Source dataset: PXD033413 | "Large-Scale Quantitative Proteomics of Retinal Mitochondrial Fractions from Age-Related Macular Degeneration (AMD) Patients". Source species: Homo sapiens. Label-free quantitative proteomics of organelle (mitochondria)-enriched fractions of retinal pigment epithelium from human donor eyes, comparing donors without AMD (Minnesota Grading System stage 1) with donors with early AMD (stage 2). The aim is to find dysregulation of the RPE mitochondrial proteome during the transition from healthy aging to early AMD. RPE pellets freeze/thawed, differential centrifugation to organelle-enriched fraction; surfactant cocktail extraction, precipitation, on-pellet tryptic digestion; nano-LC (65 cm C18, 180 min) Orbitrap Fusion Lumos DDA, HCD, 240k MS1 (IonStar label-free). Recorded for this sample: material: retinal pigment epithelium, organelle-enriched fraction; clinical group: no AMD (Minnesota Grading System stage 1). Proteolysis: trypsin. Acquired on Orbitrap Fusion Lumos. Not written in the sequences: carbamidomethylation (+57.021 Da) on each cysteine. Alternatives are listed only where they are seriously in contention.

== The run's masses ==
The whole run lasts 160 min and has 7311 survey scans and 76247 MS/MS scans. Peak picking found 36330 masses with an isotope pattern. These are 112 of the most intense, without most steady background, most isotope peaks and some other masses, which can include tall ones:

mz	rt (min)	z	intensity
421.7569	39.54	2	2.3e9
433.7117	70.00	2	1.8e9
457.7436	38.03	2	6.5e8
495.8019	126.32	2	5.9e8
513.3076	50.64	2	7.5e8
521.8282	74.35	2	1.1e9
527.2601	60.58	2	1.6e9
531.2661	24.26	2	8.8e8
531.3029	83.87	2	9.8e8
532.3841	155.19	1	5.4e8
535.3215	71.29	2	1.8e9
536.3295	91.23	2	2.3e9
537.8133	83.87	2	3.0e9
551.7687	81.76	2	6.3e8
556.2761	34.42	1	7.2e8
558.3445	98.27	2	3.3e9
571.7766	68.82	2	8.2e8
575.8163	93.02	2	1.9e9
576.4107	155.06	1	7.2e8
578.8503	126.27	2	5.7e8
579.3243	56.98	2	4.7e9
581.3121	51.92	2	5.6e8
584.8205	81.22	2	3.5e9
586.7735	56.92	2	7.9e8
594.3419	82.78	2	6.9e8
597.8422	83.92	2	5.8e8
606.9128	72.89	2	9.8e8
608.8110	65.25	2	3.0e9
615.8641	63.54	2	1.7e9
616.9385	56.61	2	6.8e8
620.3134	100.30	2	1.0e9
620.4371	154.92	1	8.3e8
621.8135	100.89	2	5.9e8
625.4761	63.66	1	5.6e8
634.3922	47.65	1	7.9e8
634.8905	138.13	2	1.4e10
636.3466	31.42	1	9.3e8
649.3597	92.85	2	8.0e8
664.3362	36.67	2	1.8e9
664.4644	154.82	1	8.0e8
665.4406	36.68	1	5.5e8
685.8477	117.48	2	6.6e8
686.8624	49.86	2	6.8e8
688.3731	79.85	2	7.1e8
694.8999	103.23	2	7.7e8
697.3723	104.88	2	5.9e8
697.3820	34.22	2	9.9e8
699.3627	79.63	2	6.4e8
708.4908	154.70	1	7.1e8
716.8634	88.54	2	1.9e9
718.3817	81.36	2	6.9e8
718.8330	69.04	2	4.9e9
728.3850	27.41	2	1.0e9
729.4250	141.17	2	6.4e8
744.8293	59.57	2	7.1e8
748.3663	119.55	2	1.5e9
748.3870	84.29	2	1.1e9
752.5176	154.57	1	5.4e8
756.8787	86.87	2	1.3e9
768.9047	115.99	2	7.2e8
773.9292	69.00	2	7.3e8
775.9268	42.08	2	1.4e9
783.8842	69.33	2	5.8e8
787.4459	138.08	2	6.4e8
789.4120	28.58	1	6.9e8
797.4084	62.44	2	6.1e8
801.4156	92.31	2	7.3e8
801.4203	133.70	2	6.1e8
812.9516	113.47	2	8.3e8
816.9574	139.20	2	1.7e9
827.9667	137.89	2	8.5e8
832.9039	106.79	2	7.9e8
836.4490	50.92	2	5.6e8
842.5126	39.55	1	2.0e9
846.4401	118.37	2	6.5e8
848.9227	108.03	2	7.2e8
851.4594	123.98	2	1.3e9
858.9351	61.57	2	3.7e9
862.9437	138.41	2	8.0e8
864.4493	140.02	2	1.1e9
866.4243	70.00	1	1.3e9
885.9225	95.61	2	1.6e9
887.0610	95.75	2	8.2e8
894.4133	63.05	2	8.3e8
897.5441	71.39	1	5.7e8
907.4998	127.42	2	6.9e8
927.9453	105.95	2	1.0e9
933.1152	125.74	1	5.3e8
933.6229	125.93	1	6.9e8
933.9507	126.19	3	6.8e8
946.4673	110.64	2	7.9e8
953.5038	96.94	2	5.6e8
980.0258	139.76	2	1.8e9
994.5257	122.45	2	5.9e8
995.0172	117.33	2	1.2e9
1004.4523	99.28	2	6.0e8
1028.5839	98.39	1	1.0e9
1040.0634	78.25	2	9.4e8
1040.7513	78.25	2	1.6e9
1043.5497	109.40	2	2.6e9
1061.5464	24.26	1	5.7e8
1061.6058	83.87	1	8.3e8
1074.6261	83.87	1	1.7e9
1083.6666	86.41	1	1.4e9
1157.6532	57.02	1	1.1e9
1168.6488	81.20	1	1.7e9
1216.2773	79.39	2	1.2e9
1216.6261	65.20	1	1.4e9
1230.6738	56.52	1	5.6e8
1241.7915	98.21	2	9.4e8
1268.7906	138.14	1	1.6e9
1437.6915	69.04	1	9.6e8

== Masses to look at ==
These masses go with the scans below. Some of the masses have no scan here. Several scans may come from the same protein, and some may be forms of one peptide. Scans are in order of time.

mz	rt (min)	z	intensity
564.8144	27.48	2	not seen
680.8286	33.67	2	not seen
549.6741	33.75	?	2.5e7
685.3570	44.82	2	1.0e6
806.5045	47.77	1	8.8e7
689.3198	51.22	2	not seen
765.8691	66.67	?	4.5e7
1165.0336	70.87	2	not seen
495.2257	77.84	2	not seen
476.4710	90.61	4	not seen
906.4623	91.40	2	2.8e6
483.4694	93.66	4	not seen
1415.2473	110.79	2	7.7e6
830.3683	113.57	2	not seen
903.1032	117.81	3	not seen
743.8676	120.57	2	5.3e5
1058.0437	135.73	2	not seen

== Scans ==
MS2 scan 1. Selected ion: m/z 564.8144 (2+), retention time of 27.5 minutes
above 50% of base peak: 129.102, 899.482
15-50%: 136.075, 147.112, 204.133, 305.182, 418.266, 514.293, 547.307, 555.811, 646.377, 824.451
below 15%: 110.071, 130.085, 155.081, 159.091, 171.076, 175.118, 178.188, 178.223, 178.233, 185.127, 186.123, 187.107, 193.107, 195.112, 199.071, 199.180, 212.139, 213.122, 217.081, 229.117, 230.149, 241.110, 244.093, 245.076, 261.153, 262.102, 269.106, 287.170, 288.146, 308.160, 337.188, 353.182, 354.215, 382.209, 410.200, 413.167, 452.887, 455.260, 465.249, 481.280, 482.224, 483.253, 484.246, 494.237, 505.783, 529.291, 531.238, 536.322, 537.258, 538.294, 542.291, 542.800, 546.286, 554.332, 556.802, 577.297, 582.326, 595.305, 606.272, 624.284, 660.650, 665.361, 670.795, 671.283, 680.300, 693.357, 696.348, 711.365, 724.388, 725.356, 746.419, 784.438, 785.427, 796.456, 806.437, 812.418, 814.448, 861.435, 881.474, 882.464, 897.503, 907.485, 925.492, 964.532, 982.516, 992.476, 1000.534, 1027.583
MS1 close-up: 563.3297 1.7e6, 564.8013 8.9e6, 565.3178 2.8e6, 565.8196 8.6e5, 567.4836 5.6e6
Ions assigned: 147.112: y1, 204.133: y2, 305.182: y3, 418.266: y4, 547.307: y5, 646.377: y6, 899.482: y9, 1027.583: y10, 514.293: y10++, 230.149: b2, 483.253: b5, 582.326: b6, 711.365: b7, 824.451: b8, 925.492: b9, 982.516: b10, 129.102: y1-H2O, 130.085: y1-NH3, 186.123: y2-H2O, 187.107: y2-NH3, 287.170: y3-H2O, 529.291: y5-H2O, 881.474: y9-H2O, 882.464: y9-NH3, 505.783: y10-NH3++, 212.139: b2-H2O, 213.122: b2-NH3, 465.249: b5-H2O, 693.357: b7-H2O, 806.437: b8-H2O, 907.485: b9-H2O, 455.260: a5, 554.332: a6, 796.456: a8, 897.503: a9, 555.811: prec-H2O++, 229.117: internal VE, 353.182: internal D(-18.01)GVV, 382.209: internal KD(-18.01)GV
Suggested sequence: TKD(-18.01)GVVEITGK (probable)
Protein: Heat shock protein beta-1 (HSPB1, P04792)

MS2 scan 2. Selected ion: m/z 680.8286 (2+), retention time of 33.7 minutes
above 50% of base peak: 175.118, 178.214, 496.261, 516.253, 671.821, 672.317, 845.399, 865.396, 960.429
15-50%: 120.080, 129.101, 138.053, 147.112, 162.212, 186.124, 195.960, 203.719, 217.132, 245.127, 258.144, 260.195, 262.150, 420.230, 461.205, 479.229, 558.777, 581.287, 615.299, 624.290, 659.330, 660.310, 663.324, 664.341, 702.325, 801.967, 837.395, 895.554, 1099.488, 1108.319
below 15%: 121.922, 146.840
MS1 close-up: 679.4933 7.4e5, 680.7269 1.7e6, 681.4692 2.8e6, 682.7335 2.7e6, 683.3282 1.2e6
Ions assigned: 175.118: y1, 262.150: y2, 496.261: y4, 659.330: y5, 845.399: y6, 960.429: y7, 245.127: b2, 516.253: b4, 702.325: b5, 865.396: b6, 479.229: y4-NH3, 217.132: a2, 837.395: a6, 671.821: prec-H2O++, 672.317: prec-NH3++, 120.080: immonium F
Suggested sequence: PFRDWYPHSR (confident)
Protein: Heat shock protein beta-1 (HSPB1, P04792)

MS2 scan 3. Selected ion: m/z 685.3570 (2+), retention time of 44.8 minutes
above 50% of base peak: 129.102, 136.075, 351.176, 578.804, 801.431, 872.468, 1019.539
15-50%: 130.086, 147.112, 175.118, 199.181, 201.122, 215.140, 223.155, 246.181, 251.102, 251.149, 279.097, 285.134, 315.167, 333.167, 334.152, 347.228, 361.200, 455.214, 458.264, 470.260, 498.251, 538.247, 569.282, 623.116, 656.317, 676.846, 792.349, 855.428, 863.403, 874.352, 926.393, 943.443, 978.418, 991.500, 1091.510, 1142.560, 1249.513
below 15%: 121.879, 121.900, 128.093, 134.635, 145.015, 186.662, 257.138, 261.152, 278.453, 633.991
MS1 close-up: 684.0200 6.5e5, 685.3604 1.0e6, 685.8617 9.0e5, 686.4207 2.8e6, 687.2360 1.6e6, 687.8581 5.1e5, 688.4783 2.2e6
Ions assigned: 147.112: y1, 246.181: y2, 347.228: y3, 801.431: y7, 872.468: y8, 1019.539: y9, 578.804: y10++, 351.176: b3, 569.282: b5, 129.102: y1-H2O, 130.086: y1-NH3, 333.167: b3-H2O, 334.152: b3-NH3, 676.846: prec-NH3++, 201.122: internal TV, 215.140: internal LT, 257.138: internal HF-CO, 285.134: internal HF, 455.214: internal PDEL
Suggested sequence: VNHFAPDELTVK (confident)
Protein: Heat shock protein beta-1 (HSPB1, P04792)

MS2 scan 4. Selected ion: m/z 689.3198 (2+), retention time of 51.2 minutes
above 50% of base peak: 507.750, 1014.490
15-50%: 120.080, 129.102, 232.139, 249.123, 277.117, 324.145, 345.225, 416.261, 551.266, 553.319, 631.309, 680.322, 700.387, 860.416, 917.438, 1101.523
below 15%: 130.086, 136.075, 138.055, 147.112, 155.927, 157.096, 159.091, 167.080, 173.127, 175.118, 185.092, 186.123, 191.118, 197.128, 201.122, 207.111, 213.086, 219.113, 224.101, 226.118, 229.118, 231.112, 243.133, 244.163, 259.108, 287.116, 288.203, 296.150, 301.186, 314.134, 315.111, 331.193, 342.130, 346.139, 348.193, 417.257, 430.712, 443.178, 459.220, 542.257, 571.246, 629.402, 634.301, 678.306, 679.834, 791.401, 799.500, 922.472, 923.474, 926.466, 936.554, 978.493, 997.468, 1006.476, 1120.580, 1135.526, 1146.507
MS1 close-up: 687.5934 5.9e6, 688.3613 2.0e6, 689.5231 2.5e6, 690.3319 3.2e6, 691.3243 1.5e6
Ions assigned: 175.118: y1, 232.139: y2, 345.225: y3, 416.261: y4, 553.319: y5, 700.387: y6, 860.416: y7, 430.712: y7++, 917.438: y8, 459.220: y8++, 1014.490: y9, 507.750: y9++, 1101.523: y10, 551.266: y10++, 277.117: b2, 1146.507: b10, 997.468: y9-NH3, 542.257: y10-H2O++, 259.108: b2-H2O, 346.139: b3-H2O, 249.123: a2, 157.096: internal SP-CO, 167.080: internal SP-H2O, 185.092: internal SP, 315.111: internal PGC, 120.080: immonium F
Suggested sequence: EFSPGCFHAIGR (confident)
Protein: Toll-like receptor 3 (TLR3, O15455)

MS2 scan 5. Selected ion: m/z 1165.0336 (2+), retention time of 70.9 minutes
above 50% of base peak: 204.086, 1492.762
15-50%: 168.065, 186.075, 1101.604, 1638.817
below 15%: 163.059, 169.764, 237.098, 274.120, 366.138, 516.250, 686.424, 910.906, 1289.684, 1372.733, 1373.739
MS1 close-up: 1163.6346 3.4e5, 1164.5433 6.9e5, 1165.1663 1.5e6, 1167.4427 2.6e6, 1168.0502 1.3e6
Ions assigned: 274.120: b2, 516.250: b4, 168.065: HexNAc-2H2O oxonium, 186.075: HexNAc-H2O oxonium, 204.086: HexNAc oxonium, 366.138: HexHexNAc oxonium, 1289.684: Y0, 1492.762: Y1, 1638.817: Y1+Fuc
Suggested sequence: LCLELAN(+1038.38)TSIR isolated at M+1 (probable)
Protein: Toll-like receptor 3 (TLR3, O15455)

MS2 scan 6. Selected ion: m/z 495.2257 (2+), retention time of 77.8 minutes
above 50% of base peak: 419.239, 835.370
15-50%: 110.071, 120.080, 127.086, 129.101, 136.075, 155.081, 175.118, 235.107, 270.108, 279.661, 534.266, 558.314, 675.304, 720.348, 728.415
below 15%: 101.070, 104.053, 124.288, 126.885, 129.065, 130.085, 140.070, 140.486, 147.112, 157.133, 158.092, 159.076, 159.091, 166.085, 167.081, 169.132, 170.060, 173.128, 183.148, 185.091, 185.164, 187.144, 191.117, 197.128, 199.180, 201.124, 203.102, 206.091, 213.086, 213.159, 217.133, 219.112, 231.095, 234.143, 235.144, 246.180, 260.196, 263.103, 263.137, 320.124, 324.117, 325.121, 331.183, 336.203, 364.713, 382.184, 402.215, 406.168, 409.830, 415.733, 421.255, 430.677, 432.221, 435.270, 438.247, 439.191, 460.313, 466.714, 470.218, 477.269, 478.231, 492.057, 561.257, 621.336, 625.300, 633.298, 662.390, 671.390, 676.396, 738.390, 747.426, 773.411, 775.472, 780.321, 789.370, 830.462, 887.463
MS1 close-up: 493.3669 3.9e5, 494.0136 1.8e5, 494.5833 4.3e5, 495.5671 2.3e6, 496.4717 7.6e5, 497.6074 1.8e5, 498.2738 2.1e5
Ions assigned: 175.118: y1, 419.239: y3, 534.266: y4, 720.348: y5, 835.370: y6, 466.714: y7++, 155.081: b2, 270.108: b3, 158.092: y1-NH3, 402.215: y3-NH3, 127.086: a2, 120.080: immonium F, 159.091: immonium W
Suggested sequence: GPS(+27.99)WDPFR (probable)
Protein: Heat shock protein beta-1 (HSPB1, P04792)

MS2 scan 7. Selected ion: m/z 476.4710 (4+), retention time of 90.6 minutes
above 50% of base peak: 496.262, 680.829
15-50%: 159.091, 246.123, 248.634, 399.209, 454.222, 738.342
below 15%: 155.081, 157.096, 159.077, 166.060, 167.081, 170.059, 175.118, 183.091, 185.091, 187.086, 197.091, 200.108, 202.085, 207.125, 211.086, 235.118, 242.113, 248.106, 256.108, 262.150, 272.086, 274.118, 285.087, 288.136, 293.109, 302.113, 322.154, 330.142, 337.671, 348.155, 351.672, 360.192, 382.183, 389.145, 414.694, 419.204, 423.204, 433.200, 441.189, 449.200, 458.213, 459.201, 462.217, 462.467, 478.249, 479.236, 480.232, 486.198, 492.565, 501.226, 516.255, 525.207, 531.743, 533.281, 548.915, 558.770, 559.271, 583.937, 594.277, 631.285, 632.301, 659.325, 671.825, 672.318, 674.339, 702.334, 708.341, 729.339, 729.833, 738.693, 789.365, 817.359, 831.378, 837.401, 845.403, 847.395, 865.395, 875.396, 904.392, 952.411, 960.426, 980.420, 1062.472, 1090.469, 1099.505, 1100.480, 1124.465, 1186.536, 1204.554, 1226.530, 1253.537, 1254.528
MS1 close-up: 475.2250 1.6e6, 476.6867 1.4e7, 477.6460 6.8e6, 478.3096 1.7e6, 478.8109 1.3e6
Relative to scan 2, the neutral mass is about 542.21 Da heavier. Shared peaks include that scan's y1, y2, y4, y5, y6 and y7.
Ions assigned: 175.118: y1, 262.150: y2, 399.209: y3, 200.108: y3++, 496.262: y4, 248.634: y4++, 659.325: y5, 845.403: y6, 423.204: y6++, 960.426: y7, 558.770: y8++, 632.301: y9++, 680.829: y10++, 454.222: y10+++, 738.342: y11++, 492.565: y11+++, 831.378: y12++, 462.217: y14++++, 155.081: b2, 242.113: b3, 382.183: y3-NH3, 478.249: y4-H2O, 479.236: y4-NH3, 414.694: y6-NH3++, 1099.505: y8-NH3, 671.825: y10-H2O++, 672.318: y10-NH3++, 729.339: y11-H2O++, 729.833: y11-NH3++, 525.207: b5-H2O, 1226.530: b10-H2O, 157.096: internal PS-CO, 167.081: internal PS-H2O, 185.091: internal PS, 207.125: internal PH-CO, 235.118: internal PH, 246.123: internal SW-CO, 256.108: internal SW-H2O, 274.118: internal SW, 302.113: internal WD, 389.145: internal SWD, 419.204: internal FRD, 458.213: internal RDW, 486.198: internal PSWD, 516.255: internal DPFR, 702.334: internal PFRDW, 865.395: internal PFRDWY, 159.091: immonium W, 462.467: y14++++ isotope, 559.271: y8++ isotope
Suggested sequence: GPSWDPFRDWYPHSR (confident)
Protein: Heat shock protein beta-1 (HSPB1, P04792)

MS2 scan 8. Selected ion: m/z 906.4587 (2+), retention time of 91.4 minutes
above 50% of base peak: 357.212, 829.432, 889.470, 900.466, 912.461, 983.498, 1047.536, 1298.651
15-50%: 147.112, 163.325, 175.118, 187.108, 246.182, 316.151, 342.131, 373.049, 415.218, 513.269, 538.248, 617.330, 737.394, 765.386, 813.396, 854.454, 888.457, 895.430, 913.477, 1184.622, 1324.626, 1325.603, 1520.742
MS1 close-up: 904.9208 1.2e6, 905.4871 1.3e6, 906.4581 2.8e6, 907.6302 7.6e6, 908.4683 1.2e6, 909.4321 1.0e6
Ions assigned: 147.112: y1, 246.182: y2, 829.432: y7, 900.466: y8, 1047.536: y9, 1298.651: y11, 187.108: b2, 415.218: b4, 765.386: b7, 912.461: b8, 983.498: b9, 1324.626: b12, 357.212: y3-H2O, 895.430: b8-NH3, 737.394: a7, 316.151: internal SLD, 342.131: internal PDE
Suggested sequence: VSLDVNHFAPDELT(+27.99)VK (probable)
Protein: Heat shock protein beta-1 (HSPB1, P04792)

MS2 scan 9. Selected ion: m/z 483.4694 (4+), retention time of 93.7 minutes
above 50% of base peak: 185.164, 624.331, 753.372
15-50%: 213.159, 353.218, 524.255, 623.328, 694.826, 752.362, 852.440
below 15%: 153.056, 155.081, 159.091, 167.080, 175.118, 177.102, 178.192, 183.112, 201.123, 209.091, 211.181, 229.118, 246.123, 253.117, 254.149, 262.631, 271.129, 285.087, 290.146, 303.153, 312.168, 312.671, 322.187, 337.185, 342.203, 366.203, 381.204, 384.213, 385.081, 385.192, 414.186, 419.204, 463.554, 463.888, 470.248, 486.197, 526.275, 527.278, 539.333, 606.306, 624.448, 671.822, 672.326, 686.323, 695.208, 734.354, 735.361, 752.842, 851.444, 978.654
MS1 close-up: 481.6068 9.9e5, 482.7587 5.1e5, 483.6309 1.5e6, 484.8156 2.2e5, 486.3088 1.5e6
Ions assigned: 175.118: y1, 290.146: y2, 524.255: y4, 262.631: y4++, 694.826: y10++, 463.554: y10+++, 155.081: b2, 486.197: y7-NH3++, 159.091: immonium W, 463.888: y10+++ isotope
Suggested sequence: GPSWDPFRDWYPHS(+27.99)R (possible)
Protein: Heat shock protein beta-1 (HSPB1, P04792), if the peptide is right

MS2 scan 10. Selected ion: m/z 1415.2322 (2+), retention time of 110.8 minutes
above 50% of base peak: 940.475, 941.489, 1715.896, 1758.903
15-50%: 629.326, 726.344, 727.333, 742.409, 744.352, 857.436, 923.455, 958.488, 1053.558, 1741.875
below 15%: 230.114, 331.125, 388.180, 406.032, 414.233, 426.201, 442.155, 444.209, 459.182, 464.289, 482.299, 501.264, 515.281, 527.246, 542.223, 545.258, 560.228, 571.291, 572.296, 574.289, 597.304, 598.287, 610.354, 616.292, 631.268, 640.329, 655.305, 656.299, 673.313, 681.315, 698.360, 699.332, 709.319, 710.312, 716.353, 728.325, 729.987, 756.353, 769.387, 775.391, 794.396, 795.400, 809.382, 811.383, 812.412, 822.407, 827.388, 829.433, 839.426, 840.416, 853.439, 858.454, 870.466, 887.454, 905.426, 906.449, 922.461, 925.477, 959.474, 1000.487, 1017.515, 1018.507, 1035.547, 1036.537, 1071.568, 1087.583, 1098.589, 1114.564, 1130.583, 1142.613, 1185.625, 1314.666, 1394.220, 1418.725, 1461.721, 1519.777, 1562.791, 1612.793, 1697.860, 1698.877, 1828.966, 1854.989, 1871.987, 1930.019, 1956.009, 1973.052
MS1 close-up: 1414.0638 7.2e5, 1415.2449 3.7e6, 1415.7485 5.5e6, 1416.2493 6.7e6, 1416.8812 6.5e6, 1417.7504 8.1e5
Ions assigned: 515.281: y5, 572.296: y6, 629.326: y7, 742.409: y8, 870.466: y9, 1098.589: y11, 1185.625: y12, 1314.666: y13, 1461.721: y14, 1562.791: y15, 1758.903: y17, 1871.987: y18, 1973.052: y19, 414.233: b4, 501.264: b5, 744.352: b7, 857.436: b8, 958.488: b9, 1071.568: b10, 853.439: y9-NH3, 1741.875: y17-NH3, 1956.009: y19-NH3, 597.304: b6-H2O, 598.287: b6-NH3, 726.344: b7-H2O, 727.333: b7-NH3, 839.426: b8-H2O, 840.416: b8-NH3, 940.475: b9-H2O, 1053.558: b10-H2O, 716.353: a7, 230.114: internal TQ, 331.125: internal SNE, 388.180: internal ATQS, 444.209: internal SNEI, 459.182: internal QSNE, 574.289: internal PVTFE
Suggested sequence: LATQSNEITIPVTFESR(+0.98)AQLGGPEAAK (probable)
Protein: Heat shock protein beta-1 (HSPB1, P04792)

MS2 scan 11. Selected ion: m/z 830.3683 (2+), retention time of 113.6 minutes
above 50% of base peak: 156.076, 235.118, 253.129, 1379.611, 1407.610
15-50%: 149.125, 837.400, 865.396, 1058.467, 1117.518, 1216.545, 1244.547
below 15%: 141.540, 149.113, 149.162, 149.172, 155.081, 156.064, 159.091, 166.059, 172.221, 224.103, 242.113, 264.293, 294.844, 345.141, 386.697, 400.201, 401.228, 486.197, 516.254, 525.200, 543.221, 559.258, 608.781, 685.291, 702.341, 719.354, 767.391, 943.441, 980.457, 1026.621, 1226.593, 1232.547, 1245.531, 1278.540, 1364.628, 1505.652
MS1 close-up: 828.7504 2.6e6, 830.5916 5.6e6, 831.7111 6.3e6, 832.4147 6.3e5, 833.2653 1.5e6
Compared with scan 7, this peptide measures about 243.13 Da lighter. Shared peaks include scan 7's b2 and b3. Moved by the same mass, divided by the ion's charge: that scan's y3 to 156.076 (y1 here), y4 to 253.129 (y2 here), y10++ to 559.258 (y8++ here).
Ions assigned: 156.076: y1, 253.129: y2, 1117.518: y8, 559.258: y8++, 1232.547: y9, 1505.652: y11, 155.081: b2, 242.113: b3, 543.221: b5, 943.441: b8, 1058.467: b9, 1244.547: b10, 1407.610: b11, 235.118: y2-H2O, 224.103: b3-H2O, 1216.545: a10, 1379.611: a11, 401.228: internal PFR, 486.197: internal PSWD, 516.254: internal DPFR, 865.396: internal PFRDWY, 159.091: immonium W
Suggested sequence: GPSWDPFRDWYPH (confident)
Protein: Heat shock protein beta-1 (HSPB1, P04792)

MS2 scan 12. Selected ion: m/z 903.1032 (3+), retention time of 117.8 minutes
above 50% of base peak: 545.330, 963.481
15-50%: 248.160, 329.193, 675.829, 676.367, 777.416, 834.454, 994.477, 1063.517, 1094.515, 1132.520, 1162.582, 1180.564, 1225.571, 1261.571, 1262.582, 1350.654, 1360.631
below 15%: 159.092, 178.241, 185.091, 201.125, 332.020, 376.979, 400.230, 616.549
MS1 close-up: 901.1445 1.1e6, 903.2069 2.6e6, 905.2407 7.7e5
Ions assigned: -
Suggested sequence: no confident match
Seems to contain ions of: GLQVVEHACSVTSLMMGETMPSITK, 3+, precursor 902.77. Ions: 248.160: y2, 545.330: y5, 676.367: y6, 777.416: y7, 963.481: y9, 994.477: b9, 1094.515: y10, 1225.571: y11

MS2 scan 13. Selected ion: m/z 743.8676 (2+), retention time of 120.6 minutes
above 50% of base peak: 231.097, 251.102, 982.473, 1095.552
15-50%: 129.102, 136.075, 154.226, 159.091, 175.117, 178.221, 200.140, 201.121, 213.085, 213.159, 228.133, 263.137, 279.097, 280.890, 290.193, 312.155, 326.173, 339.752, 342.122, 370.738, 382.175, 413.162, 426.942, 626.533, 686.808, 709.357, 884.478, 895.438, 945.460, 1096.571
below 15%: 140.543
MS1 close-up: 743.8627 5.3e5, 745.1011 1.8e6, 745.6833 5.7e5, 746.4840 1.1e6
Ions assigned: 175.117: y1, 709.357: y6, 895.438: y7, 982.473: y8, 1095.552: y9, 279.097: b2, 251.102: a2, 200.140: internal NL-CO, 201.121: internal LS, 228.133: internal NL, 136.075: immonium Y, 159.091: immonium W
Suggested sequence: DYILSWYGNLSR (confident)
Protein: Sorting nexin-25 (SNX25, Q9H3E2)

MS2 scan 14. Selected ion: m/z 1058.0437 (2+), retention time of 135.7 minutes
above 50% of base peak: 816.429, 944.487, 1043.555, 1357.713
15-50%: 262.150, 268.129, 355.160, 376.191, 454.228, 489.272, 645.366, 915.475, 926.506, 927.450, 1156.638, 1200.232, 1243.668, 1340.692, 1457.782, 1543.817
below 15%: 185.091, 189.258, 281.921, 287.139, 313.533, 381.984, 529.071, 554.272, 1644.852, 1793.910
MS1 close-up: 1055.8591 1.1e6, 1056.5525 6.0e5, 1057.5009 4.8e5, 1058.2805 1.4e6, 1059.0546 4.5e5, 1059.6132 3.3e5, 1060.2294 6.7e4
Ions assigned: 262.150: y2, 376.191: y3, 489.272: y4, 645.366: y6, 816.429: y8, 944.487: y9, 1043.555: y10, 1156.638: y11, 1243.668: y12, 1357.713: y13, 1543.817: y15, 1644.852: y16, 287.139: b2, 927.450: y9-NH3, 1340.692: y13-NH3, 185.091: internal PS
Suggested sequence: (+42.01)-MLPSTSVNSLVQGNGVLNSR (confident)
Protein: Protein unc-50 homolog (UNC50, Q53HI1)

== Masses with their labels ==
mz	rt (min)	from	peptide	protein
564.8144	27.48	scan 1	TKD(-18.01)GVVEITGK	HSPB1
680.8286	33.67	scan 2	PFRDWYPHSR	HSPB1
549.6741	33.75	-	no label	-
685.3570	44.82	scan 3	VNHFAPDELTVK	HSPB1
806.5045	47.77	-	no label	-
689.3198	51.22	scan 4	EFSPGCFHAIGR	TLR3
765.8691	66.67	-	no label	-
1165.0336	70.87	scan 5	LCLELAN(+1038.38)TSIR isolated at M+1	TLR3
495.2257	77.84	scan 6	GPS(+27.99)WDPFR	HSPB1
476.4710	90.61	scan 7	GPSWDPFRDWYPHSR	HSPB1
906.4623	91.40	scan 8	VSLDVNHFAPDELT(+27.99)VK	HSPB1
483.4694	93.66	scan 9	GPSWDPFRDWYPHS(+27.99)R (only a guess)	HSPB1, if the peptide is right
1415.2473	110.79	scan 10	LATQSNEITIPVTFESR(+0.98)AQLGGPEAAK	HSPB1
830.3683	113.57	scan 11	GPSWDPFRDWYPH	HSPB1
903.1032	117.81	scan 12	no label	-
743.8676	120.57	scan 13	DYILSWYGNLSR	SNX25
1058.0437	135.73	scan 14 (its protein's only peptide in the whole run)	(+42.01)-MLPSTSVNSLVQGNGVLNSR	UNC50 (rests on one peptide)

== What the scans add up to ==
- Scans 1, 2, 3, 6, 7, 8, 10 and 11: 8 peptides of Heat shock protein beta-1 (HSPB1, P04792). These scans cover residues 13-27, 97-123 and 172-198 of its 205 residues. Scan 9 may belong here too.
- Scans 4 and 5: 2 peptides of Toll-like receptor 3 (TLR3, O15455). These scans cover residues 211-222 and 241-251 of its 904 residues.